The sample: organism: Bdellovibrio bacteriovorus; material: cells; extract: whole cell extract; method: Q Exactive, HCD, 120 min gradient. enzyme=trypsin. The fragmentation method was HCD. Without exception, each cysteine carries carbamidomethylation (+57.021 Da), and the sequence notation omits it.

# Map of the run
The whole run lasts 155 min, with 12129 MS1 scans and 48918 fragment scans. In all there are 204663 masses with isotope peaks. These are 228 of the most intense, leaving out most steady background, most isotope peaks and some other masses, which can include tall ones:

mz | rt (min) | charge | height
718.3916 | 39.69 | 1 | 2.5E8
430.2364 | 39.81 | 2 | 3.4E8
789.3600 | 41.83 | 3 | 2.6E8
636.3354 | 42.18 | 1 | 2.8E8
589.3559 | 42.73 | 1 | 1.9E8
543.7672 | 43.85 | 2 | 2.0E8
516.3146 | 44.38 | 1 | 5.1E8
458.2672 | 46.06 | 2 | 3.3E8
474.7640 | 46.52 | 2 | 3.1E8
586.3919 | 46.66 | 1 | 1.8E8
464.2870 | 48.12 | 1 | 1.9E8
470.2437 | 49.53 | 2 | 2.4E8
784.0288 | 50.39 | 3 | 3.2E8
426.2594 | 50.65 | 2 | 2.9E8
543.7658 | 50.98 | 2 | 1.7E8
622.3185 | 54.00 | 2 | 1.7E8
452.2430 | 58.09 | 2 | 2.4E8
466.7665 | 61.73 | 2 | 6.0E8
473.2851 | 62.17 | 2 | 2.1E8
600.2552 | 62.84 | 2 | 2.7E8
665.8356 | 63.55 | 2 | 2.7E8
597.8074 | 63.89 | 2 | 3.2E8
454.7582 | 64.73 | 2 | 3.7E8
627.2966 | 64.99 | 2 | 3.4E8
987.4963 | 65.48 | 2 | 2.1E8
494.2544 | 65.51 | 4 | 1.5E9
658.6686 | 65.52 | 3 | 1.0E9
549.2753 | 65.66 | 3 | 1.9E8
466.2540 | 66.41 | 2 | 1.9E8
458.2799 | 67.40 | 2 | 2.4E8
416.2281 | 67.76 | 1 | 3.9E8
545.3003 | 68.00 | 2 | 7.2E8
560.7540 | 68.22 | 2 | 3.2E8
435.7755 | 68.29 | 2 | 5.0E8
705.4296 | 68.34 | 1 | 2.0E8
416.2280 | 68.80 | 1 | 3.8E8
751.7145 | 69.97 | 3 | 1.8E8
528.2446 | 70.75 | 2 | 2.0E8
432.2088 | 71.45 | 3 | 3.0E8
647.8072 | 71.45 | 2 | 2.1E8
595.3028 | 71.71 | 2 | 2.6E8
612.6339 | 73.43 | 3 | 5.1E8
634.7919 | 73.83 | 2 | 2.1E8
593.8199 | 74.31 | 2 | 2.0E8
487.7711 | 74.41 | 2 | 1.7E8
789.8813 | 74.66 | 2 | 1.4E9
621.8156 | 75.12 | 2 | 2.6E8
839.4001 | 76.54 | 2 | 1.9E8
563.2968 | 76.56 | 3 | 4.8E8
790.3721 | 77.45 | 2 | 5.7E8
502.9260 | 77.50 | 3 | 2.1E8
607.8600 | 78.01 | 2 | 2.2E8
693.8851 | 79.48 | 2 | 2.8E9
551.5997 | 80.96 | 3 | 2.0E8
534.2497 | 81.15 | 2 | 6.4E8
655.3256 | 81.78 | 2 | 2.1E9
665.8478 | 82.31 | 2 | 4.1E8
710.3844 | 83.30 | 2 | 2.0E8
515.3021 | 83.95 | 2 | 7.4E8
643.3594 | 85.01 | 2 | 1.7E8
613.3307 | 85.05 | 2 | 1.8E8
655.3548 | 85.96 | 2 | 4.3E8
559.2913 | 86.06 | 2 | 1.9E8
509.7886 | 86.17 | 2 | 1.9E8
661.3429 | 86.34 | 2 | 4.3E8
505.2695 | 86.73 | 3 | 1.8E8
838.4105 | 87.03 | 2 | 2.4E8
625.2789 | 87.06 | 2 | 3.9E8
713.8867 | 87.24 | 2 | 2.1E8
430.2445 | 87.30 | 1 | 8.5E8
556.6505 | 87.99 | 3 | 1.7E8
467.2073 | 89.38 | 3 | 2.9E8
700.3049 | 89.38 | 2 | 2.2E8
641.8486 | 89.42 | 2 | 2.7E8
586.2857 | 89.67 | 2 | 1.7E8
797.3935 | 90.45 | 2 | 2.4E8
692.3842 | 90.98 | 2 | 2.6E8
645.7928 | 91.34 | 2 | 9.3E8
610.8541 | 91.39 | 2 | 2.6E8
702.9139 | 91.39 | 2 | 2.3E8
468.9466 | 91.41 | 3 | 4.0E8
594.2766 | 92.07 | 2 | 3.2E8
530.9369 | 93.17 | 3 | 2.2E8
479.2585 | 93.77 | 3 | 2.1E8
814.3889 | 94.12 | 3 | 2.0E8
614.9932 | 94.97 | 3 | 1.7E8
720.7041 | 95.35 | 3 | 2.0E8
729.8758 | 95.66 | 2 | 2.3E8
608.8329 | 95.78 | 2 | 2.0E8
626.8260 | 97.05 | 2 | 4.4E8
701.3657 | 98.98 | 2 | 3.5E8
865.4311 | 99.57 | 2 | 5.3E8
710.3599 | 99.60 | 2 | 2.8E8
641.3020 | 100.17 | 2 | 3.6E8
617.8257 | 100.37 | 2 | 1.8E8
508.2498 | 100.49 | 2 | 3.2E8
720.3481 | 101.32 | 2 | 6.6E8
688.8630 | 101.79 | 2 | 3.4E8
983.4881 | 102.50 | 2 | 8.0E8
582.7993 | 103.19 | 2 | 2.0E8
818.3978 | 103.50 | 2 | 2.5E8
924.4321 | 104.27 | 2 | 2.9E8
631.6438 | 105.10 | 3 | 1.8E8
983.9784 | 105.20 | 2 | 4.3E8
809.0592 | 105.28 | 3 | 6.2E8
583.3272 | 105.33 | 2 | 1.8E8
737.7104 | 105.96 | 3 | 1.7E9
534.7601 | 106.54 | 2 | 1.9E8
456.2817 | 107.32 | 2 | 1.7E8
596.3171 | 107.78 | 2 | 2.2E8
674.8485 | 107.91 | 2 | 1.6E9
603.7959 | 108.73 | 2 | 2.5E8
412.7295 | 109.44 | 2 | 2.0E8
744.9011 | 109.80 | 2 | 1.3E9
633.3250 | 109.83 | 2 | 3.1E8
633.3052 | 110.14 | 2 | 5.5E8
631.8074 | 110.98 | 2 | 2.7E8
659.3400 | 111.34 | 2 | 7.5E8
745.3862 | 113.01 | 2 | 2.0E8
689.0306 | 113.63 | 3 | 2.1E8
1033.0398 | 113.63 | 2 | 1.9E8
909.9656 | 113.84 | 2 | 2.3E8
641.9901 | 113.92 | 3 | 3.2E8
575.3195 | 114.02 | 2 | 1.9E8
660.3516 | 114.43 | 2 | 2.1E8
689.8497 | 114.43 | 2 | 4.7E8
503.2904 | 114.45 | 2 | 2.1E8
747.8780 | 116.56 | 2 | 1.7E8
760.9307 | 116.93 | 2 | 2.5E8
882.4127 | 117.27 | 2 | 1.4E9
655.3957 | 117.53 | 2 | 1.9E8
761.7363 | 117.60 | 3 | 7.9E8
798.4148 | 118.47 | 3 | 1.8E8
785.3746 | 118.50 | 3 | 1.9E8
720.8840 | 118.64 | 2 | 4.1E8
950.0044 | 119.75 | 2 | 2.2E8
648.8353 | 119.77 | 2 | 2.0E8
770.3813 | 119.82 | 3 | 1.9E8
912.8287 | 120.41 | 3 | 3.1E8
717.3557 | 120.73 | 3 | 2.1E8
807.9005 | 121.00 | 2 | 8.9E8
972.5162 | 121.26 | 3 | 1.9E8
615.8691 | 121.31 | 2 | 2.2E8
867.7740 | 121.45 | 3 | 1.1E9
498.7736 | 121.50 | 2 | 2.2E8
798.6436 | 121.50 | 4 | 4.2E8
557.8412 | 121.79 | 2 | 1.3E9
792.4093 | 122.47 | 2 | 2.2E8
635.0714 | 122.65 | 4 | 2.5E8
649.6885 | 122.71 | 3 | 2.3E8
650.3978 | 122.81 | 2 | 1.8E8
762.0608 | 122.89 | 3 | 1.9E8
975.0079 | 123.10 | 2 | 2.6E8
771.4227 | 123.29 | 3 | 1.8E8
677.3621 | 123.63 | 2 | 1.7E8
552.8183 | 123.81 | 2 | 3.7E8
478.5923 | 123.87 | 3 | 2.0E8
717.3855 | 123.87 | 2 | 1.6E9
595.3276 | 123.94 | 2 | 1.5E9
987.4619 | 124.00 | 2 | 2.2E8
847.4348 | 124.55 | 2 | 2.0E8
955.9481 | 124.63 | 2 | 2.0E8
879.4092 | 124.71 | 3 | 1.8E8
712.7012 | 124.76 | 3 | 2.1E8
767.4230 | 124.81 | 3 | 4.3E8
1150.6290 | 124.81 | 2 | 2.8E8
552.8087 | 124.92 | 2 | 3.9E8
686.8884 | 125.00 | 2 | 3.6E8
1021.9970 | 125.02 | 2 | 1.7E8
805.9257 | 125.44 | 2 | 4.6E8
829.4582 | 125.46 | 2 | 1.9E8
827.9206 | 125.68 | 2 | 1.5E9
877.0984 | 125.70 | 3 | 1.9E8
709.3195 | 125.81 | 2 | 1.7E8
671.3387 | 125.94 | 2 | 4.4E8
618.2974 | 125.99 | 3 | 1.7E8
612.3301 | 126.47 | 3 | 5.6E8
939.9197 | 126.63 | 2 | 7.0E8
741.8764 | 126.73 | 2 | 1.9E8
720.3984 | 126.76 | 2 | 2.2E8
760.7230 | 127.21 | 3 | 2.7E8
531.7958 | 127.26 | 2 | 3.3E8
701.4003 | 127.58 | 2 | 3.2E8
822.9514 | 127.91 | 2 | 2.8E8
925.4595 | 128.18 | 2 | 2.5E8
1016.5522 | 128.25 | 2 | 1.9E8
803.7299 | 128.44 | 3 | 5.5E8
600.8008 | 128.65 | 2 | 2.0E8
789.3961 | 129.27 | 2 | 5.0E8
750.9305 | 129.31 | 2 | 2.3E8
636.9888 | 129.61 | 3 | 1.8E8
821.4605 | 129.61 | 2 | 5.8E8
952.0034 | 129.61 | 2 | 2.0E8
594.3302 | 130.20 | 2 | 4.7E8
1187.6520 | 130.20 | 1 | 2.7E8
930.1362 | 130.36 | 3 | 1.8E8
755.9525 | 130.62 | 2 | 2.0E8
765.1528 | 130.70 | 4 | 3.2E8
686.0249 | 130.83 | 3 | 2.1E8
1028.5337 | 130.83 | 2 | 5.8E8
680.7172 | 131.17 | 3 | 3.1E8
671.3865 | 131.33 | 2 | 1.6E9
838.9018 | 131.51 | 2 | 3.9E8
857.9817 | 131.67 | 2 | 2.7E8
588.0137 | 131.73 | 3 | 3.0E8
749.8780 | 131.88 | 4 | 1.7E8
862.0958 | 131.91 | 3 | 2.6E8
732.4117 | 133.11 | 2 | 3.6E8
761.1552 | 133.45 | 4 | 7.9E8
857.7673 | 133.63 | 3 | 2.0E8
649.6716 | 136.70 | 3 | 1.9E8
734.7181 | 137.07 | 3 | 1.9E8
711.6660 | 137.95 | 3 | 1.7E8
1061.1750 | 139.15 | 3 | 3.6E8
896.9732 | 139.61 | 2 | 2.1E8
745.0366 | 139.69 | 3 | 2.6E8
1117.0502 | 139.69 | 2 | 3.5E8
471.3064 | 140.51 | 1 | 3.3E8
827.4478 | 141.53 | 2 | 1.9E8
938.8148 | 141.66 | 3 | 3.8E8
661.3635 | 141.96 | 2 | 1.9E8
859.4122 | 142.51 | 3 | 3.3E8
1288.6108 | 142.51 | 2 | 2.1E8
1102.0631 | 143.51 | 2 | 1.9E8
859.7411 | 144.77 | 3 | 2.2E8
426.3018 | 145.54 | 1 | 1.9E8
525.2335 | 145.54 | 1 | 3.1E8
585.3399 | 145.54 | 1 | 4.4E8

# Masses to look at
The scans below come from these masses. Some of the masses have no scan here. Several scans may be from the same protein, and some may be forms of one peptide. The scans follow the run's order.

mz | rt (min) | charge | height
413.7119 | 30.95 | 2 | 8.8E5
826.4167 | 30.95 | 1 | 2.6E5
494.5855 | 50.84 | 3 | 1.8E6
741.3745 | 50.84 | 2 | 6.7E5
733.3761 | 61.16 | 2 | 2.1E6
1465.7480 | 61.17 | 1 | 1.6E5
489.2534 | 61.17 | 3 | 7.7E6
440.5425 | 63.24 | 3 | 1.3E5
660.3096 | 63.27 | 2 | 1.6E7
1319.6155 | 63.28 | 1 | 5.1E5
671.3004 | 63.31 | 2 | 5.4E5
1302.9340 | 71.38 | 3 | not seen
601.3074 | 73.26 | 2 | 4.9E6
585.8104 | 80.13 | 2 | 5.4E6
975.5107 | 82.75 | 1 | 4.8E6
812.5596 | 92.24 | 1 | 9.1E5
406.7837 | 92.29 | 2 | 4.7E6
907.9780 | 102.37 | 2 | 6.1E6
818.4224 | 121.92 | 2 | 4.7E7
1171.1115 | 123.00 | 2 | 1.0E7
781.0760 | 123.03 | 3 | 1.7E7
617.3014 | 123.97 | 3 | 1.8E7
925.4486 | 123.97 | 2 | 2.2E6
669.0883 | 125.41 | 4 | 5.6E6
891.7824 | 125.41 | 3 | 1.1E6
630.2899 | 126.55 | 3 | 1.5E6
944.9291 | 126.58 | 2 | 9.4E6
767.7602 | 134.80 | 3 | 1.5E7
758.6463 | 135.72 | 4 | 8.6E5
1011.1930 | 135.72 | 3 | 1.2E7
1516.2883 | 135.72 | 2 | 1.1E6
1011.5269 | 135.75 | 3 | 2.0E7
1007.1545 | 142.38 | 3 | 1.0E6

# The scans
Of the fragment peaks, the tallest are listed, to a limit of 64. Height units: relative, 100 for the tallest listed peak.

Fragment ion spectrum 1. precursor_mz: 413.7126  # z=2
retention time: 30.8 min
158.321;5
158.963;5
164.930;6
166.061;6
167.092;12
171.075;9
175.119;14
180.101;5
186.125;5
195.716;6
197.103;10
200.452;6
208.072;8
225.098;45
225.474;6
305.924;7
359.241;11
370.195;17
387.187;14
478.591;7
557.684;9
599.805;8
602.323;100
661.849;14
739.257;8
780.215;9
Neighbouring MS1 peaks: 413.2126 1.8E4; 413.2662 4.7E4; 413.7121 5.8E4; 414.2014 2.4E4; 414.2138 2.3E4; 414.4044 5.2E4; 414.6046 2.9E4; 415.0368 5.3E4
Peptide: SHGADALR (confidence 0.95)
Protein: Leucine--tRNA ligase (leuS, Q6MQU3)
Assignments:
175.119: y1
359.241: y3
602.323: y6
370.195: y7++
225.098: b2
197.103: a2

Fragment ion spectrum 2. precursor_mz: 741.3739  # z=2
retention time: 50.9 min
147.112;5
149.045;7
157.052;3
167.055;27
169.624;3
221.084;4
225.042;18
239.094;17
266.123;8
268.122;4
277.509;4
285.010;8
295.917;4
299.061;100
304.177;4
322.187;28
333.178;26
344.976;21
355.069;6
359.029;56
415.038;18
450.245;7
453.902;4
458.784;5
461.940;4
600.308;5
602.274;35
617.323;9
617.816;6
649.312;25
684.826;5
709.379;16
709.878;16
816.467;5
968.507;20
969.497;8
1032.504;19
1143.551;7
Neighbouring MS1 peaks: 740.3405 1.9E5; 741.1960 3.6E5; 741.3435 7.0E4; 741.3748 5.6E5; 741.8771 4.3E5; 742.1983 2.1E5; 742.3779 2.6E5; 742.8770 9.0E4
Peptide: LAHQGM[Oxidation]ILGPDGEK (confidence 0.99)
Protein: Leucine--tRNA ligase (leuS, Q6MQU3)
Assignments:
147.112: y1
333.178: y3
602.274: y6
1032.504: y10
649.312: y12++
684.826: y13++
322.187: b3
450.245: b4
968.507: y10-CH4SO
1143.551: y11-NH3
304.177: b3-H2O
816.467: b8-CH4SO
709.379: parent-CH4SO++
709.878: parent-CH4SO++ iso1

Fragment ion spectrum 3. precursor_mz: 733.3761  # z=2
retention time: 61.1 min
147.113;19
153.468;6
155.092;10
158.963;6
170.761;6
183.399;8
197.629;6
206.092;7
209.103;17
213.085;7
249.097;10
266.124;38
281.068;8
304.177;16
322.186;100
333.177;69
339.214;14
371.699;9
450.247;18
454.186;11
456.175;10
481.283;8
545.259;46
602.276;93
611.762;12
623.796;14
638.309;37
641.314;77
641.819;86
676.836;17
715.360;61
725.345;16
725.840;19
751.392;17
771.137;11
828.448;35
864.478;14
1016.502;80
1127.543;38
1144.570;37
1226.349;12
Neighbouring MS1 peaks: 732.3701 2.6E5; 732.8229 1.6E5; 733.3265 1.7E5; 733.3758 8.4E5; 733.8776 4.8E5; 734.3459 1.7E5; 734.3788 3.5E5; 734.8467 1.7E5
Against scan 2, this peptide measures about 16.00 Da lighter. The peaks in common include that scan's b3, b4, y1, y3 and y6. Shifted by that mass, divided by the ion's charge: that scan's y10 to 1016.502, y12++ to 641.314, y13++ to 676.836.
Peptide: LAHQGMILGPDGEK (confidence 0.99)
Protein: Leucine--tRNA ligase (leuS, Q6MQU3)
Assignments:
147.113: y1
333.177: y3
545.259: y5
602.276: y6
715.360: y7
828.448: y8
1016.502: y10
1144.570: y11
641.314: y12++
676.836: y13++
322.186: b3
450.247: b4
638.309: b6
751.392: b7
864.478: b8
1127.543: y11-NH3
304.177: b3-H2O
209.103: int(AH)
266.124: int(HQ)
454.186: int(HQGM)
641.819: y12++ iso1

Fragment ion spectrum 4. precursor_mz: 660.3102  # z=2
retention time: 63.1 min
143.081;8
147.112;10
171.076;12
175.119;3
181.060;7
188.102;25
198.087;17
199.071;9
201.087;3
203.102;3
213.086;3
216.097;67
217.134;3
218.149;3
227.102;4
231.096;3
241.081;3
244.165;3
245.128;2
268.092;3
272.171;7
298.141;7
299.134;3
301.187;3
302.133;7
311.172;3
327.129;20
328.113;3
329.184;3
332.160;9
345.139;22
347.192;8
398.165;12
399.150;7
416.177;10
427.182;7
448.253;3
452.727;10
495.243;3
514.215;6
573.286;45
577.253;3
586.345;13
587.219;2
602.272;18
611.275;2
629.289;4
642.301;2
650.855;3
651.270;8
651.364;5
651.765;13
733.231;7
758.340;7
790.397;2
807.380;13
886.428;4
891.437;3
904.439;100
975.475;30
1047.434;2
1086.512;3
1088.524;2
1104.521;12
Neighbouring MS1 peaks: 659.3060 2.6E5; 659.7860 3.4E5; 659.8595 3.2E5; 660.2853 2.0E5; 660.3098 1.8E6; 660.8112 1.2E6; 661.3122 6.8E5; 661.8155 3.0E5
Peptide: NTEAPFSPEAEK (confidence 0.99)
Protein: Leucine--tRNA ligase (leuS, Q6MQU3)
Assignments:
147.112: y1
347.192: y3
573.286: y5
807.380: y7
904.439: y8
452.727: y8++
975.475: y9
1104.521: y10
216.097: b2
345.139: b3
416.177: b4
329.184: y3-H2O
642.301: y6-H2O
886.428: y8-H2O
1086.512: y10-H2O
198.087: b2-H2O
199.071: b2-NH3
327.129: b3-H2O
328.113: b3-NH3
398.165: b4-H2O
399.150: b4-NH3
188.102: a2
201.087: int(EA)
203.102: int(TE-CO)
213.086: int(TE-H2O)
217.134: int(PF-CO)
227.102: int(PE)
231.096: int(TE)
245.128: int(PF)
298.141: int(EAP)
302.133: int(TEA)
332.160: int(PFS)
427.182: int(PEAE)
629.289: int(PFSPEA)

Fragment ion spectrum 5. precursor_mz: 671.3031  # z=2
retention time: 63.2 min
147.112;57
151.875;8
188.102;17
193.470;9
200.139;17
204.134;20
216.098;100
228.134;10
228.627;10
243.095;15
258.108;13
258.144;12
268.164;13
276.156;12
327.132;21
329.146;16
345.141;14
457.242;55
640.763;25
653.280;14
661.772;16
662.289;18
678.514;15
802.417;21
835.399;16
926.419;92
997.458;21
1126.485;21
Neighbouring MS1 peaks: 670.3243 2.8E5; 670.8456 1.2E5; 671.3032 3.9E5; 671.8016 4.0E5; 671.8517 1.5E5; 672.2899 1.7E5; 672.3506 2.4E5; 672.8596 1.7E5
Peptide: NTEAPFSPEAEK with a sodium ion in place of a proton (+21.982 Da); the site is not settled (confidence 0.40)
Protein: Leucine--tRNA ligase (leuS, Q6MQU3), if the peptide is right
Assignments:
147.112: y1
276.156: y2
926.419: y8
997.458: y9
1126.485: y10
216.098: b2
345.141: b3
258.144: y2-H2O
327.132: b3-H2O
188.102: a2
662.289: parent-H2O++

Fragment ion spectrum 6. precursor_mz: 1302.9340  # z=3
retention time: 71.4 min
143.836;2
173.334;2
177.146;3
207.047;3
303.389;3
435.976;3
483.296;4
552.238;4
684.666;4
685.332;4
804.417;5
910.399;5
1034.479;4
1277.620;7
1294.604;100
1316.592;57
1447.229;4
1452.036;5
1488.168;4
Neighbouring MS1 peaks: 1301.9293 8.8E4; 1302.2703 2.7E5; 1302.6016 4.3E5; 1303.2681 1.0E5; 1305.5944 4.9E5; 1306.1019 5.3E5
Peptide: unassigned

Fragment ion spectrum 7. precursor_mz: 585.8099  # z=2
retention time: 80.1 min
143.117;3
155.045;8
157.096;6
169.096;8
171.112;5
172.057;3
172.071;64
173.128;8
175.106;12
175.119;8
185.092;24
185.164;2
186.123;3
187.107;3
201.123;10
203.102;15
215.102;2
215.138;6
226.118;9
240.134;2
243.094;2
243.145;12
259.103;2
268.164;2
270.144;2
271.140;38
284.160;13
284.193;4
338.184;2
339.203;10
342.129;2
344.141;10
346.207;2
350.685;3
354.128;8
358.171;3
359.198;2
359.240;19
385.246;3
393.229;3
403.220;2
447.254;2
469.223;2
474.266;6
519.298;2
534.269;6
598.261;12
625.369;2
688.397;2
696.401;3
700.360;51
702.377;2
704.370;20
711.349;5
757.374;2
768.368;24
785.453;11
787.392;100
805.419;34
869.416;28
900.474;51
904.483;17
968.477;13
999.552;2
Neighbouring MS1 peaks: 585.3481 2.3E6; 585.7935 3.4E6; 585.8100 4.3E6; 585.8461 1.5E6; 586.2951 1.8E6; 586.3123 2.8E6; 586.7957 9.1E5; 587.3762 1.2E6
Peptide: GNVISPEDIAR (confidence 0.99)
Protein: Leucine--tRNA ligase (leuS, Q6MQU3)
Assignments:
175.119: y1
359.240: y3
474.266: y4
700.360: y6
350.685: y6++
787.392: y7
900.474: y8
999.552: y9
172.071: b2
271.140: b3
155.045: b2-NH3
243.145: a3
157.096: int(SP-CO)
173.128: int(IS-CO)
185.092: int(SP)
201.123: int(IS)
342.129: int(PED)

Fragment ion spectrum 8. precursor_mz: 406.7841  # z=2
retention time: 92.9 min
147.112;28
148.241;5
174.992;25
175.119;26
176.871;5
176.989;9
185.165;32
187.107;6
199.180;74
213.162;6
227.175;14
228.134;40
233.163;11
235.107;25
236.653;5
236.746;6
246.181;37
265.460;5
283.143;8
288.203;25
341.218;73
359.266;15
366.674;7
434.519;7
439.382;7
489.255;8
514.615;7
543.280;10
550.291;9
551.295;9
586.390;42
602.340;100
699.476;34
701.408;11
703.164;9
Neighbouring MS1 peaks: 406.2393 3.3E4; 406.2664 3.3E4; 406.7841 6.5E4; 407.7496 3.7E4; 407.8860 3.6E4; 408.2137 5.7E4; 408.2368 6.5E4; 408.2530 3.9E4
Peptide: ILNLIVK (confidence 0.99)
Protein: Leucine--tRNA ligase (leuS, Q6MQU3)
Assignments:
147.112: y1
246.181: y2
359.266: y3
586.390: y5
699.476: y6
227.175: b2
341.218: b3
199.180: a2
228.134: int(LN)

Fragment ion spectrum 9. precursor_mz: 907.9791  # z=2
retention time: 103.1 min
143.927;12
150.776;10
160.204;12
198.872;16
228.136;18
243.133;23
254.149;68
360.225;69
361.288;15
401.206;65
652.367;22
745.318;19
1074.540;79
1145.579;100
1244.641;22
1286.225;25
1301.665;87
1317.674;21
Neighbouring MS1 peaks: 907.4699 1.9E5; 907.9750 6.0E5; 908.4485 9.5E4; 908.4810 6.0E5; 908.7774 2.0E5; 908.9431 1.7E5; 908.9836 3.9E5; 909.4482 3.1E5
Peptide: GTIEIGVAASEQEAVAAAK (confidence 0.45); else GTIELGVAASEQEAVAAAK (confidence 0.45)
Protein: Leucine--tRNA ligase (leuS, Q6MQU3)
Assignments (best match):
360.225: y4
1074.540: y11
1145.579: y12
1244.641: y13
1301.665: y14
401.206: b4
254.149: b3-H2O
652.367: b7-H2O
228.136: int(GVA)
243.133: int(IE)

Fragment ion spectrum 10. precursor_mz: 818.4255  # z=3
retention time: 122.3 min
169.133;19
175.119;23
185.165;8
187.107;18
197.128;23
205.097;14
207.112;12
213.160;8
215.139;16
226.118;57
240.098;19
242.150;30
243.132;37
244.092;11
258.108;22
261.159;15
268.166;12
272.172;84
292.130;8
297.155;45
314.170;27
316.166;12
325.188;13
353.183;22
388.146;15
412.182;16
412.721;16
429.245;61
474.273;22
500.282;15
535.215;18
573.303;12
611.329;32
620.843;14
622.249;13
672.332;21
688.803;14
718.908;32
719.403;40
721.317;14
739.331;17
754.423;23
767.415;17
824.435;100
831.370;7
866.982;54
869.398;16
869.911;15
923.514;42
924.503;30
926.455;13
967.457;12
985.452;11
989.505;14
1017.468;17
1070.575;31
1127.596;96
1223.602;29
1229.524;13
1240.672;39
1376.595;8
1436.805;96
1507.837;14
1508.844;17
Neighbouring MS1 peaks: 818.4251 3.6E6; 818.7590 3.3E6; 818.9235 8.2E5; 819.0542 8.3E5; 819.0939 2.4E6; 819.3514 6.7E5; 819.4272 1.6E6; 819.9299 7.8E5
Peptide: VSFGSQDPQAPVLGFVGGVHGLER (confidence 0.99)
Protein: Zinc carboxypeptidase-related protein (Bd2418, Q6MKH4)
Assignments:
175.119: y1
474.273: y4
611.329: y5
767.415: y7
824.435: y8
412.721: y8++
923.514: y9
1070.575: y10
1127.596: y11
1240.672: y12
620.843: y12++
1436.805: y14
718.908: y14++
1507.837: y15
754.423: y15++
866.982: y17++
924.503: y18++
187.107: b2
721.317: b7
1017.468: b10
316.166: b3-H2O
169.133: int(PV-CO)
185.165: int(VL-CO)
197.128: int(PV)
205.097: int(FG)
213.160: int(VL)
226.118: int(PQ)
244.092: int(QD)
268.166: int(APV)
292.130: int(SFG)
297.155: int(PQA)
388.146: int(GSQD)
412.182: int(DPQA)
719.403: y14++ iso1
1508.844: y15 iso1
Likely co-fragmented peptide: LEAVSFDQVFAPGQK [z=2] - b2 243.132, b3 314.170, y4 429.245, y5 500.282, y9 989.505, y11 1223.602

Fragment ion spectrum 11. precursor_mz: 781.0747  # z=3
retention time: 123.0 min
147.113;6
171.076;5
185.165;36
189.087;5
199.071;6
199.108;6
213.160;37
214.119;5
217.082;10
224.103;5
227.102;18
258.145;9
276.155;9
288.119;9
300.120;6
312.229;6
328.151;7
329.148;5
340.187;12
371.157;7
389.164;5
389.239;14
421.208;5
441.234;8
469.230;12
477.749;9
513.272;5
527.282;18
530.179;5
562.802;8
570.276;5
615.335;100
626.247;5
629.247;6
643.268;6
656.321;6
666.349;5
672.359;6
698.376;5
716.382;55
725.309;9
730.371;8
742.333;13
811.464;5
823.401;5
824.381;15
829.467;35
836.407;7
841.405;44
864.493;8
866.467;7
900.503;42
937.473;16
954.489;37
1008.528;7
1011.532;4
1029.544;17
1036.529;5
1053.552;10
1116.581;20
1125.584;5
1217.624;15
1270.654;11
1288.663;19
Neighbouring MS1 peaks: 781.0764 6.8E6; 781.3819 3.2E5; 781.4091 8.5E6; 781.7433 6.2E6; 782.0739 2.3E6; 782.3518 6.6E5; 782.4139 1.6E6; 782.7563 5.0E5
Peptide: LVVNDDGQLVATSEALTPEIEK (confidence 0.99)
Protein: Leucine--tRNA ligase (leuS, Q6MQU3)
Assignments:
147.113: y1
276.155: y2
389.239: y3
615.335: y5
716.382: y6
829.467: y7
900.503: y8
1029.544: y9
1116.581: y10
1217.624: y11
1288.663: y12
213.160: b2
312.229: b3
656.321: b6
841.405: b8
954.489: b9
1053.552: b10
258.145: y2-H2O
698.376: y6-H2O
811.464: y7-H2O
1011.532: y9-H2O
1270.654: y12-H2O
823.401: b8-H2O
824.381: b8-NH3
1036.529: b10-NH3
185.165: a2
171.076: int(TS-H2O)
189.087: int(TS)
199.071: int(SE-H2O)
199.108: int(TP)
214.119: int(VN)
217.082: int(SE)
227.102: int(PE)
288.119: int(SEA)
328.151: int(TPE)
329.148: int(VND)
340.187: int(PEI)
389.164: int(ATSE)
441.234: int(LTPE)
469.230: int(PEIE)

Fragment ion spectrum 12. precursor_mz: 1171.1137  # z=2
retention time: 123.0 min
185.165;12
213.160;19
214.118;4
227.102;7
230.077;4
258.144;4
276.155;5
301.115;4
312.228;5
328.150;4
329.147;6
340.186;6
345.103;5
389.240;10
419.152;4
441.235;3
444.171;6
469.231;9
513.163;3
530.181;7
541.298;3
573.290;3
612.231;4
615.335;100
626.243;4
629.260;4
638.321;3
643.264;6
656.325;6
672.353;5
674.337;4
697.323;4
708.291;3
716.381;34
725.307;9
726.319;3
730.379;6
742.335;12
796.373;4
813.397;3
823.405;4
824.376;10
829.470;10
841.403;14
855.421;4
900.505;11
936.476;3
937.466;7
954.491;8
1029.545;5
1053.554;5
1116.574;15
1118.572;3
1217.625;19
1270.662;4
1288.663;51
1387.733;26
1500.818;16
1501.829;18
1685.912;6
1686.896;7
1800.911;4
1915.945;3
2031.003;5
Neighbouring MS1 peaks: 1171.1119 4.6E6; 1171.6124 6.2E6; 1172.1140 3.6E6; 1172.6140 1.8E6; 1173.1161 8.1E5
The same neutral mass as scan 11, in a different charge state and at about the same time. The peaks in common include scan 11's y5, y6, y7, y8, y9, y10, y11 and y12.
Peptide: LVVNDDGQLVATSEALTPEIEK (confidence 0.99)
Protein: Leucine--tRNA ligase (leuS, Q6MQU3)
Assignments:
276.155: y2
389.240: y3
615.335: y5
716.381: y6
829.470: y7
900.505: y8
1029.545: y9
1116.574: y10
1217.625: y11
1288.663: y12
1387.733: y13
1500.818: y14
1800.911: y17
1915.945: y18
213.160: b2
312.228: b3
541.298: b5
656.325: b6
841.403: b8
954.491: b9
1053.554: b10
258.144: y2-H2O
1270.662: y12-H2O
638.321: b6-H2O
824.376: b8-NH3
936.476: b9-H2O
937.466: b9-NH3
185.165: a2
214.118: int(VN)
227.102: int(PE)
230.077: int(ND)
301.115: int(DGQ)
328.150: int(TPE)
329.147: int(VND)
340.186: int(PEI)
345.103: int(NDD)
441.235: int(LTPE)
444.171: int(VNDD)
469.231: int(PEIE)
1501.829: y14 iso1

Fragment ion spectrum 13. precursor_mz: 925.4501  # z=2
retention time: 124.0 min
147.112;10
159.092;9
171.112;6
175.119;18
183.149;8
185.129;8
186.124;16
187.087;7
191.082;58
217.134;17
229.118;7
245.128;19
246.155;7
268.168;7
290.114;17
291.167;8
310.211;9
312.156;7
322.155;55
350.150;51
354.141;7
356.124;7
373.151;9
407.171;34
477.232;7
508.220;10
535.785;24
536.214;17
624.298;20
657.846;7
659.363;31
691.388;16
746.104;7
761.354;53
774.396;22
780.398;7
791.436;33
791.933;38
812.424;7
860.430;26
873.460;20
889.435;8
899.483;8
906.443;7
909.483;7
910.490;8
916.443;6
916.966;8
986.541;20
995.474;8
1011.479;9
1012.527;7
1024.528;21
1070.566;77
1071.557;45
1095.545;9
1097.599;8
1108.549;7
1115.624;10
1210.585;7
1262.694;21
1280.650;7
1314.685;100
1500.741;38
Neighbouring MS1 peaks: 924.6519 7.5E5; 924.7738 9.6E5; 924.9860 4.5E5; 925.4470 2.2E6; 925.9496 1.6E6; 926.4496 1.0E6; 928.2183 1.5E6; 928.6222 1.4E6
Peptide: YWGEPFPIVHFADGSK (confidence 0.99)
Protein: Leucine--tRNA ligase (leuS, Q6MQU3)
Assignments:
147.112: y1
291.167: y3
477.232: y5
624.298: y6
761.354: y7
860.430: y8
1070.566: y10
535.785: y10++
1314.685: y12
657.846: y12++
1500.741: y14
350.150: b2
407.171: b3
536.214: b4
322.155: a2
508.220: a4
916.443: parent-H2O++
217.134: int(PF-CO)
245.128: int(PF)
310.211: int(PIV)
373.151: int(WGE)
691.388: int(PFPIVH)
159.092: Imm-W

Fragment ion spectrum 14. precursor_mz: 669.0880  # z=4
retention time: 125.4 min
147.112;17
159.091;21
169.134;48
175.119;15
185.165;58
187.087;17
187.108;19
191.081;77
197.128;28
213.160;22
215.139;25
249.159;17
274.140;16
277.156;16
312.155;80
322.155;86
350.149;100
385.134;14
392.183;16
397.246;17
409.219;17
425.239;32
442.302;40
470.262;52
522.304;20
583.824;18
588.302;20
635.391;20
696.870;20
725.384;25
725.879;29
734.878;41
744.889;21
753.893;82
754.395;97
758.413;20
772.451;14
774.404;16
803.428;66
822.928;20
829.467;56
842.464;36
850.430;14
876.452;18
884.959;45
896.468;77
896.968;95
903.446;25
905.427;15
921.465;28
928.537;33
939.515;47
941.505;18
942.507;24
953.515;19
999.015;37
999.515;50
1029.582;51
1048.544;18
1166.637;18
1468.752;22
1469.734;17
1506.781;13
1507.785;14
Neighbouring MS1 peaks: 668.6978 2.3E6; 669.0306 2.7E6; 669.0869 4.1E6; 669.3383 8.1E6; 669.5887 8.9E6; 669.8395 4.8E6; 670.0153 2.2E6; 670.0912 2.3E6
Peptide: YWMPVDLYVGGPEHTVGHLLYAR (confidence 0.99)
Protein: Leucine--tRNA ligase (leuS, Q6MQU3)
Assignments:
175.119: y1
409.219: y3
522.304: y4
635.391: y5
772.451: y6
829.467: y7
928.537: y8
1029.582: y9
1166.637: y10
583.824: y10++
696.870: y12++
725.384: y13++
1506.781: y14
753.893: y14++
803.428: y15++
884.959: y16++
941.505: y17++
999.015: y18++
1048.544: y19++
350.149: b2
905.427: b7
744.889: y14-H2O++
876.452: y16-NH3++
322.155: a2
312.155: int(PVD)
392.183: int(DLY)
425.239: int(PVDL)
588.302: int(PVDLY)
159.091: Imm-W
725.879: y13++ iso1
754.395: y14++ iso1
999.515: y18++ iso1
1507.785: y14 iso1

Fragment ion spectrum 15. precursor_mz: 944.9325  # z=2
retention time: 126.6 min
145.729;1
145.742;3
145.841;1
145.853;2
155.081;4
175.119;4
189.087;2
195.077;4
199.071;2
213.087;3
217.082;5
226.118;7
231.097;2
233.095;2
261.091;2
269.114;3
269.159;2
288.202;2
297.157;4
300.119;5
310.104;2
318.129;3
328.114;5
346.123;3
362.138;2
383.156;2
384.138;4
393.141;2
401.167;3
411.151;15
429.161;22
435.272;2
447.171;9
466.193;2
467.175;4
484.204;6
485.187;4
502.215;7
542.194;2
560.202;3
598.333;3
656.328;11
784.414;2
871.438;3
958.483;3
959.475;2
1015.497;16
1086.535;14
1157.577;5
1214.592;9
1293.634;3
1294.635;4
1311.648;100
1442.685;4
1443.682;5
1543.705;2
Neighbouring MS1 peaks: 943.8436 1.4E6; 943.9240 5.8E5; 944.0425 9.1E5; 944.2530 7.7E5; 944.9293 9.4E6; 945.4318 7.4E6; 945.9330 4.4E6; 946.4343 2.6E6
Peptide: ETDTMPGAAGSSWYFLR (confidence 0.99)
Protein: Leucine--tRNA ligase (leuS, Q6MQU3)
Assignments:
175.119: y1
288.202: y2
435.272: y3
598.333: y4
784.414: y5
871.438: y6
958.483: y7
1015.497: y8
1086.535: y9
1157.577: y10
1214.592: y11
1311.648: y12
656.328: y12++
1442.685: y13
231.097: b2
346.123: b3
447.171: b4
1293.634: y12-H2O
213.087: b2-H2O
328.114: b3-H2O
429.161: b4-H2O
560.202: b5-H2O
318.129: a3
155.081: int(PG)
189.087: int(TD-CO)
199.071: int(TD-H2O)
217.082: int(TD)
226.118: int(PGA)
233.095: int(TM)
297.157: int(PGAA)
1294.635: y12-H2O iso1
1443.682: y13 iso1

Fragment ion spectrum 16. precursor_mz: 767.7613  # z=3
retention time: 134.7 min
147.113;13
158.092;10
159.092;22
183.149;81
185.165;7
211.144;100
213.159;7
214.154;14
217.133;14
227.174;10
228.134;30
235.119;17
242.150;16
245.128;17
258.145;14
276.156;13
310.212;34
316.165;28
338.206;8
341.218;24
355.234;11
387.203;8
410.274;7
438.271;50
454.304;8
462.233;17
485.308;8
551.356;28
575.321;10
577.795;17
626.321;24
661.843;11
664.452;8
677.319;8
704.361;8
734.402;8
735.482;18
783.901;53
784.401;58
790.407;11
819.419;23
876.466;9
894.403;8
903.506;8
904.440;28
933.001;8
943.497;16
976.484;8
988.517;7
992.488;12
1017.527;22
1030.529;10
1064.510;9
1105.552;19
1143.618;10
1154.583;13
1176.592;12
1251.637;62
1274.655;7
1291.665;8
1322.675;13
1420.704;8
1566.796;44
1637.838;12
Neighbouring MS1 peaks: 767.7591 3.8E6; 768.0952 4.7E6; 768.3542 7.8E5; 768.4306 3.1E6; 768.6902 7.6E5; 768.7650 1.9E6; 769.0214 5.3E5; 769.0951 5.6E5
Peptide: PLVQILAPFAPHLAEELWEK (confidence 0.99)
Protein: Leucine--tRNA ligase (leuS, Q6MQU3)
Assignments:
147.113: y1
276.156: y2
462.233: y3
575.321: y4
704.361: y5
904.440: y7
1017.527: y8
1154.583: y9
577.795: y9++
1251.637: y10
626.321: y10++
1322.675: y11
661.843: y11++
1566.796: y13
783.901: y13++
1637.838: y14
819.419: y14++
211.144: b2
310.212: b3
438.271: b4
551.356: b5
735.482: b7
258.145: y2-H2O
183.149: a2
410.274: a4
185.165: int(LV-CO)
213.159: int(LV)
214.154: int(QI-CO)
217.133: int(PF-CO)
227.174: int(IL)
228.134: int(VQ)
235.119: int(PH)
242.150: int(QI)
245.128: int(PF)
316.165: int(APF)
341.218: int(LVQ)
355.234: int(QIL)
387.203: int(APFA)
454.304: int(LVQI)
159.092: Imm-W
784.401: y13++ iso1

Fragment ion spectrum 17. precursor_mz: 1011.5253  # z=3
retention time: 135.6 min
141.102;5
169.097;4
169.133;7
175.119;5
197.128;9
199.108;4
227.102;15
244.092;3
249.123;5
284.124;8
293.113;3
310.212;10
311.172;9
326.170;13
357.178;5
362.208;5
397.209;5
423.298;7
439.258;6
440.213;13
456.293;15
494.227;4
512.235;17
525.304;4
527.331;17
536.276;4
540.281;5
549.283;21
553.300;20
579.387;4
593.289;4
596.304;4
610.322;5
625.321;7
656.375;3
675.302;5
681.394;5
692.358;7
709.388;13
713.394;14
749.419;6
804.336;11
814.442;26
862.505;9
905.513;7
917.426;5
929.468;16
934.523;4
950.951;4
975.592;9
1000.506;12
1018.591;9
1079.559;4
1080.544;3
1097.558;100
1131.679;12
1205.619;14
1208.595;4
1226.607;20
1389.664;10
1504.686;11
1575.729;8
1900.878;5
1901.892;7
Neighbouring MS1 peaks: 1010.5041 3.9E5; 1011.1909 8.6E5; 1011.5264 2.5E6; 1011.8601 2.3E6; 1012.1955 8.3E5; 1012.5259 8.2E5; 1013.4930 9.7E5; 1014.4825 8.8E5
Peptide: GVPVNELPVILPEVADYEPADTGEAPLAR as its M+1 isotope (confidence 0.99)
Protein: Leucine--tRNA ligase (leuS, Q6MQU3)
Assignments:
175.119: y1
456.293: y4
527.331: y5
656.375: y6
713.394: y7
814.442: y8
929.468: y9
1000.506: y10
1097.558: y11
549.283: y11++
1226.607: y12
1389.664: y13
1504.686: y14
1575.729: y15
1900.878: y18
950.951: y18++
596.304: b6
709.388: b7
905.513: b9
1018.591: b10
1131.679: b11
540.281: y11-H2O++
1208.595: y12-H2O
692.358: b7-NH3
681.394: a7
141.102: int(PA-CO)
169.097: int(PA)
169.133: int(VP-CO)
197.128: int(VP)
199.108: int(PE-CO)
227.102: int(PE)
244.092: int(NE)
284.124: int(PAD)
293.113: int(YE)
310.212: int(LPV)
311.172: int(PVN)
326.170: int(PEV)
357.178: int(NEL)
397.209: int(PEVA)
423.298: int(LPVI)
439.258: int(ELPV)
440.213: int(PVNE)
512.235: int(PEVAD)
553.300: int(PVNEL)
675.302: int(PEVADY)
1901.892: y18 iso1

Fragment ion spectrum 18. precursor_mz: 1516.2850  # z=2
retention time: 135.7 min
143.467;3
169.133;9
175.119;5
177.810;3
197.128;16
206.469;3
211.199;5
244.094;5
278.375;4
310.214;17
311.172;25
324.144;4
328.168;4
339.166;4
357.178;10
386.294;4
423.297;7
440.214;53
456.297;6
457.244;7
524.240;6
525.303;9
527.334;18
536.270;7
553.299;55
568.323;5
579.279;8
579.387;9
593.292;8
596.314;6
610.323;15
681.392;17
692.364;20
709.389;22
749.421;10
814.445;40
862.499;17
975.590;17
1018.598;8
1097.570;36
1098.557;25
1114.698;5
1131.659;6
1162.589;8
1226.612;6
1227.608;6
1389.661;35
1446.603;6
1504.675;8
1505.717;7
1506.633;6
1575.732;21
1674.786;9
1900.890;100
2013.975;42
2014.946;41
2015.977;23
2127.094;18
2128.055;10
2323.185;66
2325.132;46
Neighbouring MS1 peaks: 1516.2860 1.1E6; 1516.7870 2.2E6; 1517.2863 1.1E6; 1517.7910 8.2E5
Peptide: GVPVNELPVILPEVADYEPADTGEAPLAR (confidence 0.99)
Protein: Leucine--tRNA ligase (leuS, Q6MQU3)
Assignments:
175.119: y1
456.297: y4
527.334: y5
814.445: y8
1097.570: y11
1226.612: y12
1389.661: y13
1504.675: y14
1575.732: y15
1674.786: y16
1900.890: y18
2013.975: y19
2127.094: y20
2323.185: y22
596.314: b6
709.389: b7
1018.598: b10
1131.659: b11
579.279: b6-NH3
692.364: b7-NH3
681.392: a7
169.133: int(VP-CO)
197.128: int(VP)
244.094: int(NE)
310.214: int(LPV)
311.172: int(PVN)
339.166: int(NEL-H2O)
357.178: int(NEL)
423.297: int(LPVI)
440.214: int(PVNE)
553.299: int(PVNEL)
1227.608: y12 iso1

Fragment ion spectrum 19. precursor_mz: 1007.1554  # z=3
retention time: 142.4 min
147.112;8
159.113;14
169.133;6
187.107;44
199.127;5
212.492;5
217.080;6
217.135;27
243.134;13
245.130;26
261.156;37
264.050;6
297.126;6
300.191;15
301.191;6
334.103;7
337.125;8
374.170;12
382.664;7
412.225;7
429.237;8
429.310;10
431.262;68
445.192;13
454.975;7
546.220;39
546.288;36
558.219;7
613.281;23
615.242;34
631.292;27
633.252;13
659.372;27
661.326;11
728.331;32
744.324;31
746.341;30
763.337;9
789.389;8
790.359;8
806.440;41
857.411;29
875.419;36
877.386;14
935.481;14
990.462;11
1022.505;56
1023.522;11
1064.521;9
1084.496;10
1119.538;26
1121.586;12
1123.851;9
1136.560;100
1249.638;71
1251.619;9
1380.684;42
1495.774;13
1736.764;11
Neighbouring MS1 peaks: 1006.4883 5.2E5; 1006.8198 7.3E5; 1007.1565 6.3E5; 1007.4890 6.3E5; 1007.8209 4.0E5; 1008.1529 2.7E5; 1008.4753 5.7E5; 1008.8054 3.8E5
Peptide: SVLESDMLPFEGDSIM[Oxidation]INSEFLDGLNK as its M+3 isotope (confidence 0.80); else SVLESDMLP[Oxidation]FEGDSIMINSEFLDGLNK as its M+3 isotope (confidence 0.10)
Protein: Leucine--tRNA ligase (leuS, Q6MQU3)
Assignments (best match):
147.112: y1
261.156: y2
431.262: y4
546.288: y5
659.372: y6
806.440: y7
935.481: y8
1022.505: y9
1136.560: y10
1249.638: y11
187.107: b2
300.191: b3
429.237: b4
631.292: b6
875.419: b8
1119.538: b10
613.281: b6-H2O
744.324: b7-H2O
857.411: b8-H2O
159.113: a2
217.080: int(ES)
217.135: int(ML-CO)
243.134: int(LE)
245.130: int(ML)
374.170: int(PFE)
445.192: int(LESD)
546.220: int(PFEGD)
633.252: int(PFEGDS)

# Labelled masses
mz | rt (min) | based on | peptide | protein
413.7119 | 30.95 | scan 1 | SHGADALR | leuS
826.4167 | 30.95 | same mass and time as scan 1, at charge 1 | SHGADALR | leuS
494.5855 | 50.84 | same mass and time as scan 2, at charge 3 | LAHQGM[Oxidation]ILGPDGEK | leuS
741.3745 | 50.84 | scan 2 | LAHQGM[Oxidation]ILGPDGEK | leuS
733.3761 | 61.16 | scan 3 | LAHQGMILGPDGEK | leuS
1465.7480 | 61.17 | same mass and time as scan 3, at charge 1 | LAHQGMILGPDGEK | leuS
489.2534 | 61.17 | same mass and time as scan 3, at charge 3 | LAHQGMILGPDGEK | leuS
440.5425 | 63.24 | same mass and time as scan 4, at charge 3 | NTEAPFSPEAEK | leuS
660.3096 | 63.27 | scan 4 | NTEAPFSPEAEK | leuS
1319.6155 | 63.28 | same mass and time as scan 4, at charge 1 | NTEAPFSPEAEK | leuS
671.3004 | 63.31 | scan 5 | NTEAPFSPEAEK with a sodium ion in place of a proton (+21.982 Da); the site is not settled (only a guess) | leuS, if the peptide is right
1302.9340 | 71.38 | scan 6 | unlabelled | -
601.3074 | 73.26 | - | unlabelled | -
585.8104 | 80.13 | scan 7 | GNVISPEDIAR | leuS
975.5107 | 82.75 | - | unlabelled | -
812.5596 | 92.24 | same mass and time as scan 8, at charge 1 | ILNLIVK | leuS
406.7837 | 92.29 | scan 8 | ILNLIVK | leuS
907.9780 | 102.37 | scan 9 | GTIEIGVAASEQEAVAAAK (I or L uncertain) | leuS
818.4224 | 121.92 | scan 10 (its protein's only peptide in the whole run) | VSFGSQDPQAPVLGFVGGVHGLER | Zinc carboxypeptidase-related protein (Q6MKH4) (rests on one peptide)
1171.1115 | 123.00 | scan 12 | LVVNDDGQLVATSEALTPEIEK | leuS
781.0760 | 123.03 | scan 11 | LVVNDDGQLVATSEALTPEIEK | leuS
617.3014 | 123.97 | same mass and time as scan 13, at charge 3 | YWGEPFPIVHFADGSK | leuS
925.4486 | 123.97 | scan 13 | YWGEPFPIVHFADGSK | leuS
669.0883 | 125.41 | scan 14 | YWMPVDLYVGGPEHTVGHLLYAR | leuS
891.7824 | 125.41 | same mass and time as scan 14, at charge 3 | YWMPVDLYVGGPEHTVGHLLYAR | leuS
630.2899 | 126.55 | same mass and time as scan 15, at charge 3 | ETDTMPGAAGSSWYFLR | leuS
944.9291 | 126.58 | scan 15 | ETDTMPGAAGSSWYFLR | leuS
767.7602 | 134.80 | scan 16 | PLVQILAPFAPHLAEELWEK | leuS
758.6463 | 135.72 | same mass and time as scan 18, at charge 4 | GVPVNELPVILPEVADYEPADTGEAPLAR | leuS
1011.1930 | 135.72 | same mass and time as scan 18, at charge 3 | GVPVNELPVILPEVADYEPADTGEAPLAR | leuS
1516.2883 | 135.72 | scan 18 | GVPVNELPVILPEVADYEPADTGEAPLAR | leuS
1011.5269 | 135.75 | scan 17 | GVPVNELPVILPEVADYEPADTGEAPLAR as its M+1 isotope | leuS
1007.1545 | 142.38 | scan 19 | SVLESDMLPFEGDSIM[Oxidation]INSEFLDGLNK as its M+3 isotope (site uncertain) | leuS

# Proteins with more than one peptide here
- Scans 1, 2, 3, 4, 7, 8, 9, 11, 12, 13, 14, 15, 16, 17, 18 and 19: 13 peptides of Leucine--tRNA ligase (leuS, Q6MQU3). These scans cover residues 357-383, 418-462, 479-495, 501-535, 556-569, 575-593, 626-647, 692-711, 748-766 and 790-796 of its 796 residues. Scan 5 may belong here too.